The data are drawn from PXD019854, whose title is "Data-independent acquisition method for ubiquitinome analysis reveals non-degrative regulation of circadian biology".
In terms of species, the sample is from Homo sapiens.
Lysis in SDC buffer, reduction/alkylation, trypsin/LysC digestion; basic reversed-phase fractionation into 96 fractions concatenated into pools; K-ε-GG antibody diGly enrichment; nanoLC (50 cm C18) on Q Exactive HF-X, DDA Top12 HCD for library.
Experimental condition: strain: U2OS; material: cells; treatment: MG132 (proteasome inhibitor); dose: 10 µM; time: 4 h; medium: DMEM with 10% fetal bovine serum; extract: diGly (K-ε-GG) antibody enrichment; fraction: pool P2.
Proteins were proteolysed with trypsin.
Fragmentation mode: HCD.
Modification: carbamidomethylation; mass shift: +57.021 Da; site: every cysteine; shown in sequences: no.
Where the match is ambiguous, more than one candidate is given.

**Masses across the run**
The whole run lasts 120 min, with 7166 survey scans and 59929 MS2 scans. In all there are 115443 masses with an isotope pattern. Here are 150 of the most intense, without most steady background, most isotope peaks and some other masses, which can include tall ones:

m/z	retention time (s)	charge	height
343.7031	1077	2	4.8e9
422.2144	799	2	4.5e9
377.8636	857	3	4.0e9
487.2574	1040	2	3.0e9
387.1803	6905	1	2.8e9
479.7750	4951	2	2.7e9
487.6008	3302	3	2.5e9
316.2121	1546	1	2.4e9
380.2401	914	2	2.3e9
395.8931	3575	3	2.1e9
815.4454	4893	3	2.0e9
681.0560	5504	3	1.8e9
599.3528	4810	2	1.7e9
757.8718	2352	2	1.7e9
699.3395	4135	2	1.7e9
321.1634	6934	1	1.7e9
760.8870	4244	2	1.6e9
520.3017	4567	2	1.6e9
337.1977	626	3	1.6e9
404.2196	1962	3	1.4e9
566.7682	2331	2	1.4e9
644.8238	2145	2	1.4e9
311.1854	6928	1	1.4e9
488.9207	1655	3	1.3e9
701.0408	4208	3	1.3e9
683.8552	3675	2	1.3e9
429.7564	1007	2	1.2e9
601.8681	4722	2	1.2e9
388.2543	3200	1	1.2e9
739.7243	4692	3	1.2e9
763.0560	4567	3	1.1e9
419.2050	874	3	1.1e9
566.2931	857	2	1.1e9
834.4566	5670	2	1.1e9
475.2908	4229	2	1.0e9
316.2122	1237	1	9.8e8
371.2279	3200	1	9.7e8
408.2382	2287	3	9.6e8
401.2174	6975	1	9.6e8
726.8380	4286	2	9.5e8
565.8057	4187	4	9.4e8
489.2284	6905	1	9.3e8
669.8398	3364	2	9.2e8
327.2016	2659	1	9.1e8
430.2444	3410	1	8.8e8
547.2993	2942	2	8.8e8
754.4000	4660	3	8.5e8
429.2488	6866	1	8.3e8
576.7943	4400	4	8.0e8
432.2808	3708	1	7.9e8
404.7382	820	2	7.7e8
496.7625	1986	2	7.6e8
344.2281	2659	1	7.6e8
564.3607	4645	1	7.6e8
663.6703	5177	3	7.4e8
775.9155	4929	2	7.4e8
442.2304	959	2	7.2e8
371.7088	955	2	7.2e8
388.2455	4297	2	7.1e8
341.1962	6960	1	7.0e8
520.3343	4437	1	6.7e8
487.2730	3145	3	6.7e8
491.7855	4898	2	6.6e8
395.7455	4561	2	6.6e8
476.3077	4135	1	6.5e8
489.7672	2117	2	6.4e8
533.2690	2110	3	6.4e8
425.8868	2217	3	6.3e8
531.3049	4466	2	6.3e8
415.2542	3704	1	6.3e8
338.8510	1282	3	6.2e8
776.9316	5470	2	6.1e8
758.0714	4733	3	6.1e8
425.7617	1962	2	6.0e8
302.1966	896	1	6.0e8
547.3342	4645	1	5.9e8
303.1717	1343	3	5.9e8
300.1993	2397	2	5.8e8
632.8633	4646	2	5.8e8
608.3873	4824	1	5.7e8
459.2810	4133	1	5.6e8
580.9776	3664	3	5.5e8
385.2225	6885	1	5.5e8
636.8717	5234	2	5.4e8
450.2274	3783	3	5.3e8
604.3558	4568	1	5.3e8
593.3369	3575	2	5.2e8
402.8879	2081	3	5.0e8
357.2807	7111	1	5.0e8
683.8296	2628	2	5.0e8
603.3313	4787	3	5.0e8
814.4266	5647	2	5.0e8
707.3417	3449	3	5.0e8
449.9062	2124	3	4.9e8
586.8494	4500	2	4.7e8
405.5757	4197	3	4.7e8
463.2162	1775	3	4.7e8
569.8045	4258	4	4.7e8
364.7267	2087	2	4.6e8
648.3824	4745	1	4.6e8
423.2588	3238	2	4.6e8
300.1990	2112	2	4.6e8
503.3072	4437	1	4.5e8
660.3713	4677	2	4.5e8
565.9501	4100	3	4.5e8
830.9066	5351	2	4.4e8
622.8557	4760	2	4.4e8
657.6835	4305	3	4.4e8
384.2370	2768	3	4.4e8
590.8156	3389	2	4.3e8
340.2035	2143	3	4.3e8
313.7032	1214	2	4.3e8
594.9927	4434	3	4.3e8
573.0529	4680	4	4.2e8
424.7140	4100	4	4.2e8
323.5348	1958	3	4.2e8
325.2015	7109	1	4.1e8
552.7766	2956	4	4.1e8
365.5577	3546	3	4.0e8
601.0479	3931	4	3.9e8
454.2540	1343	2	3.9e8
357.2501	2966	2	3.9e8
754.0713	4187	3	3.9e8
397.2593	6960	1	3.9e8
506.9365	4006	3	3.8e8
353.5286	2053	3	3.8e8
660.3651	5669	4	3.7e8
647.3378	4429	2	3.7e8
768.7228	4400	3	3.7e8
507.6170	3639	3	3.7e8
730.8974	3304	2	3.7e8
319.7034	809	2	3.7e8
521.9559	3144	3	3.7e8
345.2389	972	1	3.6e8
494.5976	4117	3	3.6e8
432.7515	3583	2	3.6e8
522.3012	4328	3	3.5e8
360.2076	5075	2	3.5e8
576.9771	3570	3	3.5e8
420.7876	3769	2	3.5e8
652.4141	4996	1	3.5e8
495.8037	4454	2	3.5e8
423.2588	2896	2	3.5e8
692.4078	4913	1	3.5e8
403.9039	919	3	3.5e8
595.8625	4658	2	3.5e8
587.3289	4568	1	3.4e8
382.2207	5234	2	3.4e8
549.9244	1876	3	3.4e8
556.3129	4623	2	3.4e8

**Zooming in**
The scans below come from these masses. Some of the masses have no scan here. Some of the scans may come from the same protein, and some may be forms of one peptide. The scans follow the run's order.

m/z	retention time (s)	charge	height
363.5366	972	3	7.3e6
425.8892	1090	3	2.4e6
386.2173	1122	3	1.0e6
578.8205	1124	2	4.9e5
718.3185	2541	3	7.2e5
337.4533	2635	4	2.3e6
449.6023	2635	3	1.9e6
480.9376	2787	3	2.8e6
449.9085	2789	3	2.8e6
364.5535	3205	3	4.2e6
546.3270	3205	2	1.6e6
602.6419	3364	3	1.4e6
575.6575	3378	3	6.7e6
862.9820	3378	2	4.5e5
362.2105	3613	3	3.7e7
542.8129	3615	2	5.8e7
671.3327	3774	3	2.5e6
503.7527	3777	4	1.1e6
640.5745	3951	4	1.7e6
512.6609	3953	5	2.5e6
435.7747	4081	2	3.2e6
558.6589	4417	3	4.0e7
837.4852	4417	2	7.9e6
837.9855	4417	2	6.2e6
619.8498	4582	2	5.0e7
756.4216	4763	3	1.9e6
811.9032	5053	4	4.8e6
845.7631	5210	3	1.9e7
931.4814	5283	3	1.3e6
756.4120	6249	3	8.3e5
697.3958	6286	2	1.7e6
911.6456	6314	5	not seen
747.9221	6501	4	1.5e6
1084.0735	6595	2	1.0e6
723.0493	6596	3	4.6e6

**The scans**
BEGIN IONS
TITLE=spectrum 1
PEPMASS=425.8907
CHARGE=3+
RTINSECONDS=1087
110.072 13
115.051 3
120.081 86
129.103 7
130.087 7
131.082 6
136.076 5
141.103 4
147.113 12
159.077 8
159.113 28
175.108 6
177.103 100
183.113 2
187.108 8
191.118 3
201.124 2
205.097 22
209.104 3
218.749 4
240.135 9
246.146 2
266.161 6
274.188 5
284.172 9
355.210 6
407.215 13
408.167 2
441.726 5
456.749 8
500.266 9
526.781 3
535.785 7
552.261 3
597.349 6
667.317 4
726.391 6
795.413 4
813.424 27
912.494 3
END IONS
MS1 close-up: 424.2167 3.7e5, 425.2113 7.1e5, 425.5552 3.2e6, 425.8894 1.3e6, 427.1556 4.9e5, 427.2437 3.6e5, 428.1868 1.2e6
Fragment annotation: 110.072 immonium H | 120.081 immonium F | 129.103 y1-H2O | 130.087 y1-NH3 | 131.082 internal-AS-CO | 147.113 y1 | 159.077 internal-AS | 159.113 internal-SV-CO | 177.103 a2 | 187.108 internal-SV | 205.097 b2 | 209.104 internal-AH | 266.161 y2-H2O | 284.172 y2 | 355.210 y3 | 407.215 y6++ | 456.749 y7++ | 500.266 y8++ | 526.781 y9-H2O++ | 535.785 y9++ | 597.349 y4 | 726.391 y5 | 795.413 y6-H2O | 813.424 y6 | 912.494 y7
Peptide: GFASVSEK[+114.0429]AHK as its M+1 isotope [confident]

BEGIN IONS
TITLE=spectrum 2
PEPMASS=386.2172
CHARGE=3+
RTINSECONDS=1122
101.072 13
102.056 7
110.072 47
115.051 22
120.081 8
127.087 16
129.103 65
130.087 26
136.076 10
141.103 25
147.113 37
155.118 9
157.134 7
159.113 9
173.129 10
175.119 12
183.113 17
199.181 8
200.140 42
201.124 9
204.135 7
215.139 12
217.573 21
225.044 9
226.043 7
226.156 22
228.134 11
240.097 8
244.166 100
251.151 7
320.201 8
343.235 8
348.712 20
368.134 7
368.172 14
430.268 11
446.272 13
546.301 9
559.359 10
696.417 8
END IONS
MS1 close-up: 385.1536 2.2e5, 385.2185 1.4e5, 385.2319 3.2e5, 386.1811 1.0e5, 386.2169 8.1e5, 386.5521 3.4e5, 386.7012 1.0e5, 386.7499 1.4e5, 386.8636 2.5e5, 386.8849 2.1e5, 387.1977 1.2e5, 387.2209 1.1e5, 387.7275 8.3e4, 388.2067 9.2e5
Fragment annotation: 101.072 immonium Q | 102.056 immonium E | 129.103 y1-H2O | 130.087 y1-NH3 | 147.113 y1 | 200.140 a2 | 226.156 y2-H2O | 228.134 b2 | 244.166 y2 | 343.235 y3 | 430.268 y4
Peptide: NLQEK[+114.0429]SVPK [confident]

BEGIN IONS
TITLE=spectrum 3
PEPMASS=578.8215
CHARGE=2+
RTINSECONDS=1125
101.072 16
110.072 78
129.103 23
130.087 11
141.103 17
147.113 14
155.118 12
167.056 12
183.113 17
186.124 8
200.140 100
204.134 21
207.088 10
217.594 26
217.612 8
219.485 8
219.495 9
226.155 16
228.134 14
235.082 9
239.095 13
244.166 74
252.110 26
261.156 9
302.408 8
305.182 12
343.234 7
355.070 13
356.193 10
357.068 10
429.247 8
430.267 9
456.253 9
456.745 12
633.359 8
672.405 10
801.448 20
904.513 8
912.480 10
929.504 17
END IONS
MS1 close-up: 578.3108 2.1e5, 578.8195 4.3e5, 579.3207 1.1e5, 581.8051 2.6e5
Same neutral mass as scan 2, in a different charge state and at about the same time. Recurring here: that scan's b2, y1, y2, y3 and y4.
Fragment annotation: 101.072 immonium Q | 129.103 y1-H2O | 130.087 y1-NH3 | 147.113 y1 | 200.140 a2 | 226.155 y2-H2O | 228.134 b2 | 244.166 y2 | 343.234 y3 | 356.193 b3 | 429.247 internal-K[+114.0429]SV | 430.267 y4 | 456.253 y7-H2O++ | 456.745 y7-NH3++ | 672.405 y5 | 801.448 y6 | 912.480 y7-NH3 | 929.504 y7
Peptide: NLQEK[+114.0429]SVPK [confident]

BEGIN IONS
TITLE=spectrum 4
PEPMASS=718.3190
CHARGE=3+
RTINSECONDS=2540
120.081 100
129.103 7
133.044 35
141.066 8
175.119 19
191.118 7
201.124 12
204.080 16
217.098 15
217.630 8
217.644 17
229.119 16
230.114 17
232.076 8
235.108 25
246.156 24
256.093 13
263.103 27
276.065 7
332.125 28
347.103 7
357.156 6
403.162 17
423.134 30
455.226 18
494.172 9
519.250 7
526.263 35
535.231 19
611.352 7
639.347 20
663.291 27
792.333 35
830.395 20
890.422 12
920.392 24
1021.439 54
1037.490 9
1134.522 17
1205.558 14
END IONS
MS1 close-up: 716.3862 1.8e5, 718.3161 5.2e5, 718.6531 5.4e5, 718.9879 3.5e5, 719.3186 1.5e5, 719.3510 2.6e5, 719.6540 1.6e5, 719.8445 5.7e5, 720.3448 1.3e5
Fragment annotation: 120.081 immonium F | 133.044 immonium C(cam) | 175.119 y1 | 204.080 internal-CA-CO | 230.114 internal-TQ | 232.076 internal-CA | 235.108 a2 | 246.156 y2 | 263.103 b2 | 276.065 internal-DC | 347.103 internal-DCA | 423.134 b3 | 455.226 internal-PDK[+114.0429] | 494.172 b4 | 526.263 internal-APDK[+114.0429] | 535.231 y4 | 639.347 internal-PDK[+114.0429]AI | 663.291 y5 | 792.333 y6 | 830.395 y13++ | 920.392 y7 | 1021.439 y8 | 1134.522 y9 | 1205.558 y10
Peptide: FDCAPDK[+114.0429]AITQEQCEAR [confident]

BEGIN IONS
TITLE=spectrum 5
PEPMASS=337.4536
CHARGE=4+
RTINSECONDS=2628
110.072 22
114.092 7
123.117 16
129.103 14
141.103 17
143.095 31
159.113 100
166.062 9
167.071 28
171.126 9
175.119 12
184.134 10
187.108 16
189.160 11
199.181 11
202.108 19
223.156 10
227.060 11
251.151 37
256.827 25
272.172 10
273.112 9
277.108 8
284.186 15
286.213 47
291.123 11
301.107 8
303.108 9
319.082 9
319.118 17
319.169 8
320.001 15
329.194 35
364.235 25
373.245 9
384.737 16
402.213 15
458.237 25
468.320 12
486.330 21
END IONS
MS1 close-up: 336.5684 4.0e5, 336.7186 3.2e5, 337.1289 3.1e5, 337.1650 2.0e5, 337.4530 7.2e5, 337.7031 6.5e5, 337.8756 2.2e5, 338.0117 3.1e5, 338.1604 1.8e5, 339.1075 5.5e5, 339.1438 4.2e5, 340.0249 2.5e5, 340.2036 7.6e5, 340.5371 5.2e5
Fragment annotation: 110.072 immonium H | 175.119 y1 | 199.181 a2 | 272.172 y2 | 329.194 y3 | 364.235 b3 | 458.237 y4
Peptide: ILHLLGK[+114.0429]EGPR [confident]

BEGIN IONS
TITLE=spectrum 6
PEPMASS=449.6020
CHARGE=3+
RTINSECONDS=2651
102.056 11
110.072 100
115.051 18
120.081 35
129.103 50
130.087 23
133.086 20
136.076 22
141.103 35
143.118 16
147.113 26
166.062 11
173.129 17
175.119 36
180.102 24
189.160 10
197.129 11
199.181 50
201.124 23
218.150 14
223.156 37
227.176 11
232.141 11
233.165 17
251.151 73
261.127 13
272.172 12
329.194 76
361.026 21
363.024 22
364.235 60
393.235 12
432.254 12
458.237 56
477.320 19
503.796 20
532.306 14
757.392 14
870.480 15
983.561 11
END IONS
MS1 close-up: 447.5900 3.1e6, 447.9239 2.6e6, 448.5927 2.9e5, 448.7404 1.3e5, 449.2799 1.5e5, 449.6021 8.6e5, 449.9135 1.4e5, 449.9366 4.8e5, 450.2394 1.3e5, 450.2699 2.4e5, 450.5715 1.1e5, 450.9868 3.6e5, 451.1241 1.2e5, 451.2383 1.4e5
The same neutral mass as scan 5, in a different charge state and at about the same time. Recurring here: that scan's b3, y1, y2, y3 and y4.
Fragment annotation: 102.056 immonium E | 110.072 immonium H | 175.119 y1 | 199.181 a2 | 223.156 internal-LH-CO | 227.176 b2 | 251.151 internal-LH | 272.172 y2 | 329.194 y3 | 364.235 b3 | 458.237 y4 | 477.320 b4 | 757.392 y6 | 870.480 y7 | 983.561 y8
Peptide: ILHLLGK[+114.0429]EGPR [confident]

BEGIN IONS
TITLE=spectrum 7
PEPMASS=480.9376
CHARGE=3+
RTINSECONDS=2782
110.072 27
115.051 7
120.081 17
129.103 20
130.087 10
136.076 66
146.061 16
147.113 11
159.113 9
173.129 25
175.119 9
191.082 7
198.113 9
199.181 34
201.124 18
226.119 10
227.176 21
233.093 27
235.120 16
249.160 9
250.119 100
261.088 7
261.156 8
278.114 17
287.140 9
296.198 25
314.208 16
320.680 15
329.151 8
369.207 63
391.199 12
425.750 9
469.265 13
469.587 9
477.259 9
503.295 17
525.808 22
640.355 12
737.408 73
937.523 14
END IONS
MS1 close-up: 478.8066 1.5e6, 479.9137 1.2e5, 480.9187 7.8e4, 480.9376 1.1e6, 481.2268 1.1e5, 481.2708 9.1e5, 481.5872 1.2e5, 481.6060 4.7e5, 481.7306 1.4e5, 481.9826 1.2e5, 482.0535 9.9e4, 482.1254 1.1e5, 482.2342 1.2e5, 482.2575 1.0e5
Fragment annotation: 110.072 immonium H | 129.103 y1-H2O | 130.087 y1-NH3 | 136.076 immonium Y | 147.113 y1 | 173.129 internal-LS-CO | 199.181 internal-LL-CO | 201.124 internal-LS | 227.176 internal-LL | 235.120 internal-PH | 250.119 a2 | 261.088 b2-NH3 | 261.156 y2 | 278.114 b2 | 296.198 internal-LLS-H2O | 314.208 internal-LLS | 320.680 y4++ | 369.207 y5++ | 391.199 b3 | 425.750 y6++ | 469.265 y7++ | 477.259 internal-PHK[+114.0429] | 503.295 y3 | 525.808 y8++ | 640.355 y4 | 737.408 y5 | 937.523 y7
Peptide: NYLLSLPHK[+114.0429]NK [confident]

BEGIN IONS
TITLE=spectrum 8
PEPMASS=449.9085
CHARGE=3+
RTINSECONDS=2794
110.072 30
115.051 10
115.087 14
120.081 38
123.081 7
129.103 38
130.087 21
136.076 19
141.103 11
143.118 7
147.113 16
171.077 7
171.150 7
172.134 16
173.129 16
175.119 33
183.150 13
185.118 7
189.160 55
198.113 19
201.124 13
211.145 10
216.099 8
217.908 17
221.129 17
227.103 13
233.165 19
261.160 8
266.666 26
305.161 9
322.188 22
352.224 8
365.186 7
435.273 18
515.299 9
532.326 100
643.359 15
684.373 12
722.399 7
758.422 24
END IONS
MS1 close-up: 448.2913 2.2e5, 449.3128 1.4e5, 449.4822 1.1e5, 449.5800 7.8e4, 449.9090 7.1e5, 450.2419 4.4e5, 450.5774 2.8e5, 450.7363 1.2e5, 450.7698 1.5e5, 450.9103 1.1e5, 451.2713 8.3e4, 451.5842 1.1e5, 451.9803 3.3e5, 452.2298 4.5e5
Fragment annotation: 120.081 immonium F | 173.129 a2 | 175.119 y1 | 183.150 internal-PL-CO | 201.124 b2 | 211.145 internal-PL | 227.103 internal-PE | 233.165 internal-LF-CO | 261.160 internal-LF | 266.666 y4++ | 305.161 y2-NH3 | 322.188 y2 | 435.273 y3 | 515.299 y4-NH3 | 532.326 y4 | 643.359 y5-H2O | 758.422 y6
Peptide: LSM[+15.9949]K[+114.0429]PEPLFR [confident]

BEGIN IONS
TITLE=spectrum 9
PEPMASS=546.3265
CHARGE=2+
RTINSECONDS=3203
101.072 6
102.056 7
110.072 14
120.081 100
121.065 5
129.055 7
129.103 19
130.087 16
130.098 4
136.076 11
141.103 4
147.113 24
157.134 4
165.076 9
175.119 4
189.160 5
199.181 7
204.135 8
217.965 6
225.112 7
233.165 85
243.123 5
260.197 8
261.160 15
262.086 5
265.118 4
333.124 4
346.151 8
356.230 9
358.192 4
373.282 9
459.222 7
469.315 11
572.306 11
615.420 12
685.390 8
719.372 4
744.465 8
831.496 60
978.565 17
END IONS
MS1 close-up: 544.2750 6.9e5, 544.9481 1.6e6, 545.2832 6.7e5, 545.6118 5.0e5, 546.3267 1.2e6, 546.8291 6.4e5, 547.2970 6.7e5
Fragment annotation: 102.056 immonium E | 120.081 immonium F | 129.103 y1-H2O | 130.087 y1-NH3 | 147.113 y1 | 233.165 a2 | 260.197 y2 | 261.160 b2 | 356.230 internal-K[+114.0429]L | 373.282 y3 | 459.222 b4-H2O | 469.315 internal-K[+114.0429]LL | 572.306 internal-SEK[+114.0429]L | 615.420 y4 | 719.372 b5 | 744.465 y5 | 831.496 y6 | 978.565 y7
Peptide: LFSEK[+114.0429]LLK [confident]

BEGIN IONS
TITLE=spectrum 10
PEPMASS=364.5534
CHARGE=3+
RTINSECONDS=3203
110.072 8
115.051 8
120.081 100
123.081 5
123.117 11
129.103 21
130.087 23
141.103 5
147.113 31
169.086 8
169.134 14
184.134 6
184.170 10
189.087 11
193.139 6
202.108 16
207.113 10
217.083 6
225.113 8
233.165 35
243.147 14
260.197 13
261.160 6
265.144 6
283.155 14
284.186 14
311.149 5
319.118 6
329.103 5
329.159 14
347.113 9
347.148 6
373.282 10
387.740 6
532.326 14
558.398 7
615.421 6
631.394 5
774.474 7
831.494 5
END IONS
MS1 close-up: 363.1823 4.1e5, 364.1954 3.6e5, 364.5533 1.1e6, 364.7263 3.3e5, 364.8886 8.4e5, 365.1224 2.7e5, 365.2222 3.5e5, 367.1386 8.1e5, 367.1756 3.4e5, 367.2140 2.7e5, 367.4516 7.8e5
The same neutral mass as scan 9, in a different charge state and at about the same time. Shared peaks include that scan's b2, y1, y2, y3, y4 and y6.
Fragment annotation: 120.081 immonium F | 129.103 y1-H2O | 130.087 y1-NH3 | 147.113 y1 | 189.087 internal-SE-CO | 217.083 internal-SE | 233.165 a2 | 243.147 b2-H2O | 260.197 y2 | 261.160 b2 | 373.282 y3 | 615.421 y4 | 831.494 y6
Peptide: LFSEK[+114.0429]LLK [confident]

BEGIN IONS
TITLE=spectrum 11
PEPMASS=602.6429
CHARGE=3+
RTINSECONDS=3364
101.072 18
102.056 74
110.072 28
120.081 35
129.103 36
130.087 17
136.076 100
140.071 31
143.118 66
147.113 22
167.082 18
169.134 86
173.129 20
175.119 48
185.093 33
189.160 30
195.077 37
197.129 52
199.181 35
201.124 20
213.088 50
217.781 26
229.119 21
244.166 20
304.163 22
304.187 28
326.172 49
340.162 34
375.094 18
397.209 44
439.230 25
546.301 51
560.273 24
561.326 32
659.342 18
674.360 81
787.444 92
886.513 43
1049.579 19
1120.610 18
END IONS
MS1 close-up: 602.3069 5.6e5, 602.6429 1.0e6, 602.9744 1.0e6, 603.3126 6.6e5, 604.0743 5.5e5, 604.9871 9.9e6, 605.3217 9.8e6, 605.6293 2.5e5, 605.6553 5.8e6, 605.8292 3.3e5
Fragment annotation: 101.072 immonium Q | 102.056 a1 | 136.076 immonium Y | 175.119 y1 | 213.088 b2-H2O | 304.163 y2 | 326.172 internal-EPV | 397.209 internal-PVEA | 546.301 y3 | 560.273 internal-PVEAY | 659.342 internal-PVEAYV | 674.360 y4 | 787.444 y5 | 886.513 y6 | 1049.579 y7 | 1120.610 y8
Peptide: ETEPVEAYVIQK[+114.0429]ER as its M+1 isotope [confident]

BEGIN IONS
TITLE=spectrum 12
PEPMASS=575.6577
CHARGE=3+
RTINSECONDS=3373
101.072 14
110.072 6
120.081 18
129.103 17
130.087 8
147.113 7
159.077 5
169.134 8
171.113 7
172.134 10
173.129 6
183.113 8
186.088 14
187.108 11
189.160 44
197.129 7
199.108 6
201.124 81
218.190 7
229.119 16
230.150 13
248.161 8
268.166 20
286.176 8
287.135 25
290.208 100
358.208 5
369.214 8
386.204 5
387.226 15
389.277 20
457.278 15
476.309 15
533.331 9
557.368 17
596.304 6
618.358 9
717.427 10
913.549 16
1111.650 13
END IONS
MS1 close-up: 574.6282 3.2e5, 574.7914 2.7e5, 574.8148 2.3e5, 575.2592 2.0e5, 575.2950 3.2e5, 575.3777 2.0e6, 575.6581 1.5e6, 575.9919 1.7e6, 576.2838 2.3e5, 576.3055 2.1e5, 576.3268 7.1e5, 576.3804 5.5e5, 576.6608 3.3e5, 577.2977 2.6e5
Fragment annotation: 101.072 immonium Q | 129.103 y1-H2O | 130.087 y1-NH3 | 147.113 y1 | 201.124 a2 | 229.119 b2 | 230.150 y2-H2O | 248.161 y2 | 287.135 internal-TGQ | 358.208 y3-H2O | 386.204 internal-TGQV | 457.278 y7++ | 596.304 b6-H2O | 618.358 y4 | 717.427 y5 | 913.549 y7 | 1111.650 y9
Peptide: DLTGQVPTPVVK[+114.0429]QTK [confident]

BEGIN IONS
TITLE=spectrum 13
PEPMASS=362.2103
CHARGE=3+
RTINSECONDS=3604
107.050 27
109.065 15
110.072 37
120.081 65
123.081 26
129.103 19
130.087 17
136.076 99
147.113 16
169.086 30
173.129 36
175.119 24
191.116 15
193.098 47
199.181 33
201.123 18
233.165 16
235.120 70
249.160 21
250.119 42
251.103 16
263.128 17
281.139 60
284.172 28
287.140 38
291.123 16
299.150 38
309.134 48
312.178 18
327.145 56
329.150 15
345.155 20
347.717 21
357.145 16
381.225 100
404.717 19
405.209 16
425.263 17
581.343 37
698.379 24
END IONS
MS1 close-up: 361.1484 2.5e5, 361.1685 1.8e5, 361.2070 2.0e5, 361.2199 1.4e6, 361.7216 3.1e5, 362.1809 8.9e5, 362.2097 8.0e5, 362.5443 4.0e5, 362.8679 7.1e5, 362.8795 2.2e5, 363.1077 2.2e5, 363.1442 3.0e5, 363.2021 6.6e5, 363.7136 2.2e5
Relative to scan 7, the neutral mass is about 356.18 Da lighter. Shared peaks include that scan's y1. Moved by the same mass, divided by the ion's charge: that scan's y4 to 284.172 (y2 here), y5 to 381.225 (y3 here), y5++ to 191.116 (y3++ here), y7 to 581.343 (y5 here), y8++ to 347.717 (y6++ here).
Fragment annotation: 110.072 immonium H | 129.103 y1-H2O | 130.087 y1-NH3 | 136.076 immonium Y | 147.113 y1 | 191.116 y3++ | 250.119 a2 | 284.172 y2 | 347.717 y6++ | 381.225 y3 | 581.343 y5
Peptide: NYLLSLPHK [confident]

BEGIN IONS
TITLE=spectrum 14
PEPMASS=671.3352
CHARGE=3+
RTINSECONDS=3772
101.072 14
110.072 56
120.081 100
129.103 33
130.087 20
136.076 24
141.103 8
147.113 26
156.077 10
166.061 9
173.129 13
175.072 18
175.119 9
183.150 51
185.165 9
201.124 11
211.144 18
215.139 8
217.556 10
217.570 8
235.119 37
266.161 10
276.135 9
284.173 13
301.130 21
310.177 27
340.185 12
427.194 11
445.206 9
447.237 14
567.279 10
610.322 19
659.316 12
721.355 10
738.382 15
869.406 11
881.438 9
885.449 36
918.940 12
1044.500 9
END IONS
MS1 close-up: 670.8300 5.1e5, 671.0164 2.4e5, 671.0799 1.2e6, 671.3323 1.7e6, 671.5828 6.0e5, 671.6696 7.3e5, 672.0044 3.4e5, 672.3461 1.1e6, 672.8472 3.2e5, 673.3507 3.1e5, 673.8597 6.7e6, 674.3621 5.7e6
Fragment annotation: 101.072 immonium Q | 110.072 immonium H | 120.081 immonium F | 129.103 y1-H2O | 130.087 y1-NH3 | 136.076 immonium Y | 147.113 y1 | 173.129 internal-TV-CO | 175.072 a2 | 201.124 internal-TV | 235.119 internal-PH | 276.135 internal-FQ | 310.177 y2 | 427.194 b3-H2O | 445.206 b3 | 610.322 y5 | 721.355 y6-NH3 | 738.382 y6 | 885.449 y7
Peptide: DSK[+114.0429]PHFTTVFQNSVYK [fairly confident]

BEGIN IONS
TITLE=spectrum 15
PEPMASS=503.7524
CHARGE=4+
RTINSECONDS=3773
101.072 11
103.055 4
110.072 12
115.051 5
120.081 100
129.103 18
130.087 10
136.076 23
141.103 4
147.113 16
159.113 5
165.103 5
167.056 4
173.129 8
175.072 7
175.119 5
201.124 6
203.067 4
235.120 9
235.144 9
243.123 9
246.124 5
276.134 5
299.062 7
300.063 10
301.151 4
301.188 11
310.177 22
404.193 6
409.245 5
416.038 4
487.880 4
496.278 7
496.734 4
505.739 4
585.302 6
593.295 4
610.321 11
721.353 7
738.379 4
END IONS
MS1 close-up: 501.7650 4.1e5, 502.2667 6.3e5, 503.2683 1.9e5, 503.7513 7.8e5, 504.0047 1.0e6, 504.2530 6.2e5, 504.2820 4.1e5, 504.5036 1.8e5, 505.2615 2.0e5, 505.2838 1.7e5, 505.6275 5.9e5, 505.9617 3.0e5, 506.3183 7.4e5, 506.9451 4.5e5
The same neutral mass as scan 14, in a different charge state and at about the same time. Recurring here: that scan's y1, y2, y5 and y6.
Fragment annotation: 101.072 immonium Q | 110.072 immonium H | 120.081 immonium F | 129.103 y1-H2O | 130.087 y1-NH3 | 136.076 immonium Y | 147.113 y1 | 173.129 internal-TV-CO | 175.072 a2 | 201.124 internal-TV | 203.067 b2 | 235.120 internal-PH | 276.134 b6+++ | 301.151 internal-NSV | 310.177 y2 | 409.245 y3 | 496.278 y4 | 505.739 b8-H2O++ | 585.302 y10-NH3++ | 593.295 y5-NH3 | 610.321 y5 | 721.353 y6-NH3 | 738.379 y6
Peptide: DSK[+114.0429]PHFTTVFQNSVYK [confident]

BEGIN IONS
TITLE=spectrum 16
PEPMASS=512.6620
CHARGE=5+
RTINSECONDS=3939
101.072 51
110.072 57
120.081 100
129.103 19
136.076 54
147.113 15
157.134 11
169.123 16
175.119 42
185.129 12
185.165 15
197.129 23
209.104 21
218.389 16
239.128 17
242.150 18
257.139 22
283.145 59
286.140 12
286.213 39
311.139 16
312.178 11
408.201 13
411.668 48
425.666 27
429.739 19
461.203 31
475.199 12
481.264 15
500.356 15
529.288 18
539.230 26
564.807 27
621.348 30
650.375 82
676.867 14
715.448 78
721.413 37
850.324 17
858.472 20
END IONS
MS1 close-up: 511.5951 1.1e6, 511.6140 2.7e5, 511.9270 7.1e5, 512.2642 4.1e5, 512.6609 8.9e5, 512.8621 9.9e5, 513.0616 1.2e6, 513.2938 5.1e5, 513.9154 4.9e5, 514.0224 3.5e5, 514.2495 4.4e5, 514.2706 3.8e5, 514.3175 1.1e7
Fragment annotation: 101.072 immonium Q | 110.072 immonium H | 120.081 immonium F | 129.103 a2 | 157.134 internal-LA-CO | 175.119 y1 | 185.129 internal-LA | 209.104 internal-HA | 242.150 internal-QL | 312.178 y2 | 408.201 internal-AAQH | 425.666 b7++ | 429.739 y7++ | 475.199 b8++ | 529.288 y9++ | 539.230 b9++ | 564.807 y10++ | 621.348 y11++ | 650.375 y5 | 676.867 y12-NH3++ | 721.413 y6 | 850.324 b7 | 858.472 y7
Peptide: VGDHM[+15.9949]M[+15.9949]FVQLQLAAQHAPLQHR [confident]

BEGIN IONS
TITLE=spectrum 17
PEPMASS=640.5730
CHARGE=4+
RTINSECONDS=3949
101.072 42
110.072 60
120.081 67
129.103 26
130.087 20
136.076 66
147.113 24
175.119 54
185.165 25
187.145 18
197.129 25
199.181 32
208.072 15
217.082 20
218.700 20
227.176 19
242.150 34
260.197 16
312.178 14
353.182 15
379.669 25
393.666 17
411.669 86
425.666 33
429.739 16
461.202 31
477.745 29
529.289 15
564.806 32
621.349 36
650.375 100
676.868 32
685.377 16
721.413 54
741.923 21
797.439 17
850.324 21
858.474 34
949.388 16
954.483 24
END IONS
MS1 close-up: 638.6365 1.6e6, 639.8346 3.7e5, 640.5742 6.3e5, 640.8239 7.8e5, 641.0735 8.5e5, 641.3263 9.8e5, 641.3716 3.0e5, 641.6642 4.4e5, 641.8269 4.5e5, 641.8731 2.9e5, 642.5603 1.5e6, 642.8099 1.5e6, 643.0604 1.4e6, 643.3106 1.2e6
Same neutral mass as scan 16, at another charge and at about the same time. Shared peaks include scan 16's y2, y5, y6, y7, y7++, y9++, y10++ and y11++.
Fragment annotation: 101.072 immonium Q | 110.072 immonium H | 120.081 immonium F | 129.103 a2 | 175.119 y1 | 242.150 internal-QL | 312.178 y2 | 425.666 b7++ | 429.739 y7++ | 529.289 y9++ | 564.806 y10++ | 621.349 y11++ | 650.375 y5 | 676.868 y12-NH3++ | 685.377 y12++ | 721.413 y6 | 741.923 y13++ | 797.439 y14-NH3++ | 850.324 b7 | 858.474 y7 | 949.388 b8
Peptide: VGDHM[+15.9949]M[+15.9949]FVQLQLAAQHAPLQHR [confident]

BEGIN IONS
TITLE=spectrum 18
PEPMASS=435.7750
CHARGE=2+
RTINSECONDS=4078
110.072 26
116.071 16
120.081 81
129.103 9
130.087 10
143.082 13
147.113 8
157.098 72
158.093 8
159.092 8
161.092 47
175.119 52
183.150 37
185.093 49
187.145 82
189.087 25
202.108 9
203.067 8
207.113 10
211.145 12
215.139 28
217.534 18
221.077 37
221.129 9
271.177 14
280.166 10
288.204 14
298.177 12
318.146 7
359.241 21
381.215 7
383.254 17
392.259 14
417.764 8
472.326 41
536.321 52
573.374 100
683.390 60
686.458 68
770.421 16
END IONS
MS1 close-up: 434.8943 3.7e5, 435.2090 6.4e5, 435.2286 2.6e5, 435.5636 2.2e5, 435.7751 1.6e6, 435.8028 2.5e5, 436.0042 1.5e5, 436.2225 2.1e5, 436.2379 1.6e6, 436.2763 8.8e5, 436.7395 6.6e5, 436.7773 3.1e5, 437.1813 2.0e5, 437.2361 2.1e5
Fragment annotation: 157.098 a2 | 158.093 y1-NH3 | 175.119 y1 | 183.150 internal-PL-CO | 185.093 b2 | 187.145 internal-LT-CO | 211.145 internal-PL | 215.139 internal-LT | 271.177 y2-NH3 | 280.166 b3-H2O | 288.204 y2 | 298.177 b3 | 359.241 y3 | 381.215 b4-H2O | 383.254 y7-H2O++ | 392.259 y7++ | 472.326 y4 | 573.374 y5 | 686.458 y6
Peptide: SPLTLALR [confident]

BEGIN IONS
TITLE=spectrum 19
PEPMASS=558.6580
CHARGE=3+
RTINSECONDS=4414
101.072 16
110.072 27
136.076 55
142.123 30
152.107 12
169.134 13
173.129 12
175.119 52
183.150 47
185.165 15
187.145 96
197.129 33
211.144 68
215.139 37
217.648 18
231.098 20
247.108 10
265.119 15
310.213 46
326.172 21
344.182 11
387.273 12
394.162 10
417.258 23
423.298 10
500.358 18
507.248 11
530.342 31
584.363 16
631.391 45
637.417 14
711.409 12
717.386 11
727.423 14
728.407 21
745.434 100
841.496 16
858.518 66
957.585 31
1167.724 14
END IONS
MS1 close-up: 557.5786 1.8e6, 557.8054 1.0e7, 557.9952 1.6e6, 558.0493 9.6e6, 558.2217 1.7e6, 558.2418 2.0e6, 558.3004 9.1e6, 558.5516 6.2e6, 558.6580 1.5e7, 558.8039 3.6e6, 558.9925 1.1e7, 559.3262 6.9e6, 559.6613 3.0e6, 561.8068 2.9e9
Fragment annotation: 136.076 immonium Y | 175.119 y1 | 183.150 internal-PL-CO | 187.145 a2 | 197.129 b2-H2O | 211.144 internal-PL | 215.139 b2 | 231.098 internal-TE | 310.213 internal-PLV | 326.172 b3-H2O | 344.182 b3 | 394.162 internal-TEY | 417.258 y2 | 423.298 internal-PLVI | 507.248 b4 | 530.342 y3 | 584.363 y9++ | 631.391 y4 | 717.386 b6 | 727.423 y5-H2O | 728.407 y5-NH3 | 745.434 y5 | 841.496 y6-NH3 | 858.518 y6 | 957.585 y7 | 1167.724 y9
Peptide: LTEYPLVINTLK[+114.0429]R [confident]

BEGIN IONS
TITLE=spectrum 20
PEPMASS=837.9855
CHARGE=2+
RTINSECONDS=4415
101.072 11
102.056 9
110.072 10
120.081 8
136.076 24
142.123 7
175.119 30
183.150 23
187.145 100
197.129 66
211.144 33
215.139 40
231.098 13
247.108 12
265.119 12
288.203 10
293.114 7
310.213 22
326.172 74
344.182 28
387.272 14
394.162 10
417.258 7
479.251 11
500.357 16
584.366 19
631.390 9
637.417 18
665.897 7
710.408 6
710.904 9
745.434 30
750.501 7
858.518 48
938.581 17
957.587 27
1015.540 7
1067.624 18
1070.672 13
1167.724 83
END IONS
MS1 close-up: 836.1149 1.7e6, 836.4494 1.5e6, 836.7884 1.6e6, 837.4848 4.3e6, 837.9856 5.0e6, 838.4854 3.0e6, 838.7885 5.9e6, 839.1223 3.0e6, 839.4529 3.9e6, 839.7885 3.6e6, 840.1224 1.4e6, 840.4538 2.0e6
Fragment annotation: 102.056 immonium E | 136.076 immonium Y | 175.119 y1 | 183.150 internal-PL-CO | 187.145 a2 | 197.129 b2-H2O | 211.144 internal-PL | 215.139 b2 | 231.098 internal-TE | 265.119 internal-EY-CO | 293.114 internal-EY | 310.213 internal-PLV | 326.172 b3-H2O | 344.182 b3 | 394.162 internal-TEY | 417.258 y2 | 584.366 y9++ | 631.390 y4 | 665.897 y10++ | 745.434 y5 | 858.518 y6 | 957.587 y7 | 1070.672 y8 | 1167.724 y9
Peptide: LTEYPLVINTLK[+114.0429]R as its M+1 isotope [confident]

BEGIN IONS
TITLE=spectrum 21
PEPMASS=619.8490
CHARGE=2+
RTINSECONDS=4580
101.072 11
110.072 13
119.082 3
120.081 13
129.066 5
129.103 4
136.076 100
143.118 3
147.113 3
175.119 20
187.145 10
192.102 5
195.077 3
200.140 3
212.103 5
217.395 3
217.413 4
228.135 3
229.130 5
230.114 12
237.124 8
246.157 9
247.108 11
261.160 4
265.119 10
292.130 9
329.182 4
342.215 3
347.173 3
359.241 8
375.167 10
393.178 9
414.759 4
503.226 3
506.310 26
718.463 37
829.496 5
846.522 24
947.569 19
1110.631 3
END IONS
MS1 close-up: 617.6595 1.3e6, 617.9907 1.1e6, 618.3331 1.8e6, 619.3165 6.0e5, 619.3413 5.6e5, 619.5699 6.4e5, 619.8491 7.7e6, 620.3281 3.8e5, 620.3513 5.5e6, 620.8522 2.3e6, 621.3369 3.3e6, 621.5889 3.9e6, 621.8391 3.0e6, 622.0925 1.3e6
Fragment annotation: 101.072 a2 | 120.081 immonium F | 129.066 b2 | 136.076 immonium Y | 175.119 y1 | 200.140 internal-QV-CO | 212.103 internal-TQ-H2O | 228.135 internal-QV | 229.130 y2-NH3 | 230.114 internal-TQ | 237.124 internal-YT-CO | 246.157 y2 | 247.108 internal-YT-H2O | 261.160 internal-IF | 265.119 internal-YT | 292.130 b3 | 329.182 internal-TQV | 342.215 y3-NH3 | 359.241 y3 | 375.167 b4-H2O | 393.178 b4 | 503.226 b5-H2O | 506.310 y4 | 718.463 y6 | 829.496 y7-NH3 | 846.522 y7 | 947.569 y8 | 1110.631 y9
Peptide: GAYTQVIFLAR [confident]

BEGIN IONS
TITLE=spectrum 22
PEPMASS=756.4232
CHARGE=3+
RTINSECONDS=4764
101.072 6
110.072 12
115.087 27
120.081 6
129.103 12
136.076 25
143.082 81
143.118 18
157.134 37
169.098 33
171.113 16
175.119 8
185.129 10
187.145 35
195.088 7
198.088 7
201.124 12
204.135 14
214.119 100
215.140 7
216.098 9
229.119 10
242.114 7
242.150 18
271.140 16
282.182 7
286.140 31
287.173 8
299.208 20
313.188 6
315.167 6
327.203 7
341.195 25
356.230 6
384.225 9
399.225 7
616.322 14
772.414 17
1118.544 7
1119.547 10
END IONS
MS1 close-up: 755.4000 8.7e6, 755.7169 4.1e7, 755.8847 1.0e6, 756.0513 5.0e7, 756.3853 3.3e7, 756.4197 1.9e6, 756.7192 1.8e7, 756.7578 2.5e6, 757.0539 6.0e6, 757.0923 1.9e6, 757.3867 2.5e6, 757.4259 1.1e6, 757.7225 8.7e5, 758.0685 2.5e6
Fragment annotation: 101.072 immonium Q | 110.072 immonium H | 136.076 immonium Y | 175.119 y1 | 198.088 b3-H2O | 216.098 b3 | 287.173 a4 | 315.167 b4
Peptide: GTGVIQLYEIQHGDLK[+114.0429]LLR [tentative]

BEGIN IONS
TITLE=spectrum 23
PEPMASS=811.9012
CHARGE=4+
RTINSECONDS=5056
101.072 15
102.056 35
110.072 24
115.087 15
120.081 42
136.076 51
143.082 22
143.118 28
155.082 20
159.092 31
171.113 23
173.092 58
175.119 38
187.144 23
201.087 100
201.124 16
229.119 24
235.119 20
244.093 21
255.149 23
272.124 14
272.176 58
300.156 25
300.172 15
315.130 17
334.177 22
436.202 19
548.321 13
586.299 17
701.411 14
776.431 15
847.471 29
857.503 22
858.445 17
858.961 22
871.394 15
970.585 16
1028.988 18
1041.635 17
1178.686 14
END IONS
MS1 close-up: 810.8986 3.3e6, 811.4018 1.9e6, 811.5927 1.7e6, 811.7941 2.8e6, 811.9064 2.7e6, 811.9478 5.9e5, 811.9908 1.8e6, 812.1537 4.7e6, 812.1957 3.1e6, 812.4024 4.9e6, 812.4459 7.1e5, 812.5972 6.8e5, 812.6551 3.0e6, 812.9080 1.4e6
Fragment annotation: 101.072 immonium Q | 102.056 immonium E | 110.072 immonium H | 136.076 immonium Y | 159.092 immonium W | 175.119 y1 | 272.124 internal-EAA | 272.176 a2 | 300.172 b2 | 315.130 internal-NEA | 701.411 y5 | 776.431 y13-NH3++ | 857.503 y7 | 858.445 y14++ | 871.394 b7 | 970.585 y8 | 1041.635 y9 | 1178.686 y10
Peptide: WINEAQEAASSDNIM[+15.9949]VQYHALGVLYHLR [fairly confident]

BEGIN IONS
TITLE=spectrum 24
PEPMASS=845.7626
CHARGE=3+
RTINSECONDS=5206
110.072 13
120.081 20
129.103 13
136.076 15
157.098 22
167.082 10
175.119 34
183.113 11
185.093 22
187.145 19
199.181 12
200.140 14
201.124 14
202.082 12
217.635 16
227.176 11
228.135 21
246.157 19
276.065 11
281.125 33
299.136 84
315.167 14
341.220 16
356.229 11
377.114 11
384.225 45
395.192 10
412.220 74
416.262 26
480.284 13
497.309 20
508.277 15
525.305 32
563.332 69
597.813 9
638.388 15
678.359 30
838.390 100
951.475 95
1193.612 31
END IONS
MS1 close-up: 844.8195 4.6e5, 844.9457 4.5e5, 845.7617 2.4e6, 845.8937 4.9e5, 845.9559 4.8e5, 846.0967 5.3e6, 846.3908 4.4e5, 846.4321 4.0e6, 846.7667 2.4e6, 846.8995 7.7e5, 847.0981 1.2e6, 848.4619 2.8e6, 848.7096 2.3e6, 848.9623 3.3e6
Fragment annotation: 120.081 immonium F | 157.098 a2 | 167.082 b2-H2O | 175.119 y1 | 185.093 b2 | 199.181 internal-LL-CO | 200.140 internal-NL-CO | 202.082 internal-SN | 227.176 internal-LL | 228.135 internal-NL | 246.157 y2 | 276.065 internal-CD | 281.125 b3-H2O | 299.136 b3 | 315.167 internal-SNL | 341.220 internal-NLL | 356.229 internal-LK[+114.0429] | 377.114 internal-TCD | 384.225 a4 | 395.192 b4-NH3 | 412.220 b4 | 416.262 y4 | 497.309 a5 | 508.277 b5-NH3 | 525.305 b5 | 563.332 y5 | 638.388 b6 | 678.359 y6 | 838.390 y7 | 951.475 y8 | 1193.612 y9
Peptide: PSNLLLNTTCDLK[+114.0429]ICDFGLAR [tentative] or PSNLLINTTCDLK[+114.0429]ICDFGLAR [tentative]
These differ only by I and L, which have the same mass.

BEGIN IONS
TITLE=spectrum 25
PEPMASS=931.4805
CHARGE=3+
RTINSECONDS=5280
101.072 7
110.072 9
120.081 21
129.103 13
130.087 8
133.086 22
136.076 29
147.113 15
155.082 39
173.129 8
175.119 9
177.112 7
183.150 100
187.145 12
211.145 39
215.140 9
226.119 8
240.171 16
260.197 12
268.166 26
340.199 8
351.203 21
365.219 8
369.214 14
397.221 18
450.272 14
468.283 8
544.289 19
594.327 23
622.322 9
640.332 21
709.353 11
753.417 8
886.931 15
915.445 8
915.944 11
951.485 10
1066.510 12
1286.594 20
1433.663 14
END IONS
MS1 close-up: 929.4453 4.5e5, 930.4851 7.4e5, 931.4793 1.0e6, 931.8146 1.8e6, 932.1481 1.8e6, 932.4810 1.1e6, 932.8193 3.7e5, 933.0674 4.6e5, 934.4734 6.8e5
Fragment annotation: 120.081 immonium F | 129.103 y1-H2O | 130.087 y1-NH3 | 136.076 immonium Y | 147.113 y1 | 155.082 internal-PG | 183.150 a2 | 187.145 internal-IT-CO | 211.145 b2 | 215.140 internal-IT | 260.197 y2 | 268.166 internal-LPG | 340.199 internal-PK[+114.0429] | 365.219 b4 | 369.214 internal-PGIT | 397.221 internal-GPK[+114.0429] | 468.283 internal-PGITV | 544.289 internal-GPK[+114.0429]F | 594.327 y5 | 709.353 y6 | 886.931 y14++ | 915.445 y15++ | 915.944 y15++ iso1 | 951.485 y8 | 1066.510 y9 | 1286.594 y11 | 1433.663 y12
Peptide: PLPGITVGDIGPK[+114.0429]FGYDEIDNGYLK [confident]

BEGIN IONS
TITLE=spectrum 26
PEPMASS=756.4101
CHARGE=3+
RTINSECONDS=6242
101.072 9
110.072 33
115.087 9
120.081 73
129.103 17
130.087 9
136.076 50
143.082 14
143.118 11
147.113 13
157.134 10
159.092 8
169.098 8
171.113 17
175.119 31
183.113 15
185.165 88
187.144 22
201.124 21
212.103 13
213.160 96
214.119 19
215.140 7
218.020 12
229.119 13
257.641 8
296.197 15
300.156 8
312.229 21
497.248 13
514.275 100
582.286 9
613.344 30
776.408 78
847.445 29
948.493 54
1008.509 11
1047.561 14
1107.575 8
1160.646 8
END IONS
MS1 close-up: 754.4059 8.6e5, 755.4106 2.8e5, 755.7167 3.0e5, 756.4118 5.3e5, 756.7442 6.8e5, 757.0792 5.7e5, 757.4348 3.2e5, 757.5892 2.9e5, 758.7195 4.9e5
Fragment annotation: 120.081 immonium F | 136.076 immonium Y | 143.118 internal-VA-CO | 171.113 internal-VA | 175.119 y1 | 183.113 internal-VT-H2O | 185.165 a2 | 201.124 internal-VT | 212.103 internal-PN | 213.160 b2 | 257.641 y5++ | 300.156 internal-VAE | 312.229 b3 | 497.248 y5-NH3 | 514.275 y5 | 613.344 y6 | 776.408 y7 | 847.445 y8 | 948.493 y9 | 1008.509 b9 | 1047.561 y10 | 1107.575 b10 | 1160.646 y11
Peptide: VIVAEFDSFVLVTAYVPNAGR [confident]

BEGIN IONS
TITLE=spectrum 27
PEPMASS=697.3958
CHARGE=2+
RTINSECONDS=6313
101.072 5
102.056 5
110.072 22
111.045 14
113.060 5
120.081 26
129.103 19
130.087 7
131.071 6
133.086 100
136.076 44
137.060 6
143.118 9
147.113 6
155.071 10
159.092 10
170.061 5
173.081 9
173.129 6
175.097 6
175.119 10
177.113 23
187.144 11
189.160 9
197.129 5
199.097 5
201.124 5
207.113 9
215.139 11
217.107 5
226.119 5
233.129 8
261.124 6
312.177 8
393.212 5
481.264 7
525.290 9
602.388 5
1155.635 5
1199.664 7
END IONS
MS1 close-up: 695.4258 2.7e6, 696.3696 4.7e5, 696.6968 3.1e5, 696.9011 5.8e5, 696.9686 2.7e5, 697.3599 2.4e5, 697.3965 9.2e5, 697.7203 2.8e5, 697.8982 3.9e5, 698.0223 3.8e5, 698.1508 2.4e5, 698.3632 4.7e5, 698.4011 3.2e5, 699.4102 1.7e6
Fragment annotation: -
Peptide: none found

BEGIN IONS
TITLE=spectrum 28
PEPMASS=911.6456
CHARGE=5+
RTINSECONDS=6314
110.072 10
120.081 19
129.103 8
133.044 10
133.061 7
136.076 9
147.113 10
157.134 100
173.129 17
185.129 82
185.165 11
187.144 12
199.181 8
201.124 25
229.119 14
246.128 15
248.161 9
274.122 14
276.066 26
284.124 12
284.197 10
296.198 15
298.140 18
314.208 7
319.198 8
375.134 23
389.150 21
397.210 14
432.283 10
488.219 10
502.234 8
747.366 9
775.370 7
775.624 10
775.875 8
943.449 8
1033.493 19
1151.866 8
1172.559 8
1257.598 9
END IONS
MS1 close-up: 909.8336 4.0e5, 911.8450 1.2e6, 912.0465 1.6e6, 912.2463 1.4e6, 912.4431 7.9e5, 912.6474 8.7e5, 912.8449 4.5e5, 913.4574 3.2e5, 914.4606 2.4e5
Fragment annotation: 110.072 immonium H | 120.081 immonium F | 129.103 y1-H2O | 133.044 immonium C(cam) | 147.113 y1 | 157.134 a2 | 173.129 internal-IS-CO | 185.129 b2 | 201.124 internal-IS | 229.119 internal-VE | 246.128 internal-CI-CO | 248.161 y2 | 274.122 internal-CI | 276.066 internal-DC | 284.197 b3 | 296.198 internal-IIS-H2O | 314.208 internal-IIS | 319.198 y3 | 375.134 internal-VDC | 389.150 internal-DCI | 432.283 y4 | 488.219 internal-IVDC | 502.234 internal-DCII | 1033.493 y26+++
Peptide: AIVDCIISIVEENPESK[+114.0429]EAGLAHLCEFIEDCEHTVLATK [tentative]

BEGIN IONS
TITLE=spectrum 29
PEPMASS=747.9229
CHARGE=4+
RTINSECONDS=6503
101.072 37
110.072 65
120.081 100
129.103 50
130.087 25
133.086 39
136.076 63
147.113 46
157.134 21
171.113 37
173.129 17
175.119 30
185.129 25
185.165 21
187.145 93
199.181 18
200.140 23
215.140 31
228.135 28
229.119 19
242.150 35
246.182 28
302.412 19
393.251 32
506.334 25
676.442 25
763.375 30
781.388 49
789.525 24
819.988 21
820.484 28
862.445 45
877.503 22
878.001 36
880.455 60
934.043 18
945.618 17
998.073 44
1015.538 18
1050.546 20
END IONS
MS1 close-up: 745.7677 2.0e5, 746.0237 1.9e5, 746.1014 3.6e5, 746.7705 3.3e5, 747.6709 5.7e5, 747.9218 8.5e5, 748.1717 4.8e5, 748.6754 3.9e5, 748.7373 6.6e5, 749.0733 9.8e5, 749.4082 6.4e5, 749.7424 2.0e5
Fragment annotation: -
Peptide: unassigned

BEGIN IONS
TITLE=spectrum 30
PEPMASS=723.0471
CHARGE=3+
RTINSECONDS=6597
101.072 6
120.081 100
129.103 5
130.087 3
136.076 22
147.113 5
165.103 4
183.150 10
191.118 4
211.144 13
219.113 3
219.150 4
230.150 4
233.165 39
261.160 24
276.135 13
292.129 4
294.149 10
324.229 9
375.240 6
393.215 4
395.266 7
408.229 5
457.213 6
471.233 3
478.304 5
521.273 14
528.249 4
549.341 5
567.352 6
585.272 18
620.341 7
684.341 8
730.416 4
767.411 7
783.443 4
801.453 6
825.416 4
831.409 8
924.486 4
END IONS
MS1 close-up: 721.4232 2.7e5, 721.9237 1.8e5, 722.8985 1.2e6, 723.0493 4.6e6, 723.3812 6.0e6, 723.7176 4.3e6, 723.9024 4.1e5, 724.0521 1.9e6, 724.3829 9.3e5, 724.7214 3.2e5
Fragment annotation: 101.072 immonium Q | 120.081 immonium F | 129.103 y1-H2O | 130.087 y1-NH3 | 136.076 immonium Y | 147.113 y1 | 183.150 internal-PL-CO | 191.118 internal-AF-CO | 211.144 internal-PL | 219.113 internal-AF | 230.150 y2-CH4SO | 233.165 a2 | 261.160 b2 | 276.135 internal-FQ | 292.129 internal-GAY | 294.149 y2 | 324.229 internal-PLL | 393.215 y3-CH4SO | 395.266 internal-PLLA | 457.213 y3 | 521.273 y5-CH4SO | 528.249 y4 | 567.352 internal-PLLATA | 585.272 y5 | 620.341 y6-CH4SO | 684.341 y6 | 767.411 y7-CH4SO | 831.409 y7
Peptide: LFPLLATAYAFQFVGAYM[+15.9949]K [fairly confident]

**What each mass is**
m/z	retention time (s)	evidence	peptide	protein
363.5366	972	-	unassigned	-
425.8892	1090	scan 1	GFASVSEK[+114.0429]AHK as its M+1 isotope	DNAAF10
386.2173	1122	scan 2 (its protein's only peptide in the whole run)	NLQEK[+114.0429]SVPK	TYW1 (rests on one peptide)
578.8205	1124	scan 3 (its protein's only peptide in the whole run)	NLQEK[+114.0429]SVPK	TYW1 (rests on one peptide)
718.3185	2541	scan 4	FDCAPDK[+114.0429]AITQEQCEAR	GAA
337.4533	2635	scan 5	ILHLLGK[+114.0429]EGPR	COPG2
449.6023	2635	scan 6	ILHLLGK[+114.0429]EGPR	COPG2
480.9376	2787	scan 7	NYLLSLPHK[+114.0429]NK	MAPK1
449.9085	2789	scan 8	LSM[+15.9949]K[+114.0429]PEPLFR	MAP1B
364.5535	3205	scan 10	LFSEK[+114.0429]LLK	ACOX1
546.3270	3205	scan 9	LFSEK[+114.0429]LLK	ACOX1
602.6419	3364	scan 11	ETEPVEAYVIQK[+114.0429]ER as its M+1 isotope	MAP1B
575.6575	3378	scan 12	DLTGQVPTPVVK[+114.0429]QTK	MAP1B
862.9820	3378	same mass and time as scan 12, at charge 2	DLTGQVPTPVVK[+114.0429]QTK	MAP1B
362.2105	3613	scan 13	NYLLSLPHK	MAPK1
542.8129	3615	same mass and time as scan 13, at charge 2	NYLLSLPHK	MAPK1
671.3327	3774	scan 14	DSK[+114.0429]PHFTTVFQNSVYK	DPY19L1
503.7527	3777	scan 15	DSK[+114.0429]PHFTTVFQNSVYK	DPY19L1
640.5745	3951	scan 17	VGDHM[+15.9949]M[+15.9949]FVQLQLAAQHAPLQHR	MIDN
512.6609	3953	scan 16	VGDHM[+15.9949]M[+15.9949]FVQLQLAAQHAPLQHR	MIDN
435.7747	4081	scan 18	SPLTLALR	MIDN
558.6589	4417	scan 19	LTEYPLVINTLK[+114.0429]R	DPY19L1
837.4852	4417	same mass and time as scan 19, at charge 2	LTEYPLVINTLK[+114.0429]R	DPY19L1
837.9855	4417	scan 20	LTEYPLVINTLK[+114.0429]R as its M+1 isotope	DPY19L1
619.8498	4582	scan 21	GAYTQVIFLAR	GAA
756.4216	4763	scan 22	GTGVIQLYEIQHGDLK[+114.0429]LLR (uncertain)	DNAAF10, if the peptide is right
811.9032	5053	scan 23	WINEAQEAASSDNIM[+15.9949]VQYHALGVLYHLR	COPG2
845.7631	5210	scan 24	PSNLLLNTTCDLK[+114.0429]ICDFGLAR (I or L uncertain)	MAPK1 (or a close relative)
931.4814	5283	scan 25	PLPGITVGDIGPK[+114.0429]FGYDEIDNGYLK	ACOX1
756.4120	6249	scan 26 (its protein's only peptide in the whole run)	VIVAEFDSFVLVTAYVPNAGR	APEX1 (rests on one peptide)
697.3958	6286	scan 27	unassigned	-
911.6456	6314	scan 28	AIVDCIISIVEENPESK[+114.0429]EAGLAHLCEFIEDCEHTVLATK (uncertain)	COPG2, if the peptide is right
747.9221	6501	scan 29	unassigned	-
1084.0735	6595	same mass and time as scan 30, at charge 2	LFPLLATAYAFQFVGAYM[+15.9949]K	ACOX1
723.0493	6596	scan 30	LFPLLATAYAFQFVGAYM[+15.9949]K	ACOX1

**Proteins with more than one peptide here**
- Scans 4 and 21: 2 peptides of Lysosomal alpha-glucosidase (GAA, P10253). These scans cover residues 90-106 and 871-881 of its 952 residues.
- Scans 5, 6 and 23: 2 peptides of Coatomer subunit gamma-2 (COPG2, Q9UBF2). These scans cover residues 177-204 and 455-465 of its 871 residues. Scan 28 may belong here too.
- Scans 7, 13 and 24: 3 peptides of Mitogen-activated protein kinase 1 (MAPK1, P28482). These scans cover residues 152-172 and 262-272 of its 360 residues. 1 of the peptides could also come from a close relative.
- Scans 8, 11 and 12: 3 peptides of Microtubule-associated protein 1B (MAP1B, P46821). These scans cover residues 391-400, 520-534 and 869-882 of its 2468 residues.
- Scans 9, 10, 25 and 30: 3 peptides of Peroxisomal acyl-coenzyme A oxidase 1 (ACOX1, Q15067). These scans cover residues 217-241, 331-349 and 538-545 of its 660 residues.
- Scans 14, 15, 19 and 20: 2 peptides of Protein C-mannosyl-transferase DPY19L1 (DPY19L1, Q2PZI1). These scans cover residues 92-104 and 653-668 of its 675 residues.
- Scans 16, 17 and 18: 2 peptides of Midnolin (MIDN, Q504T8). These scans cover residues 137-166 of its 468 residues.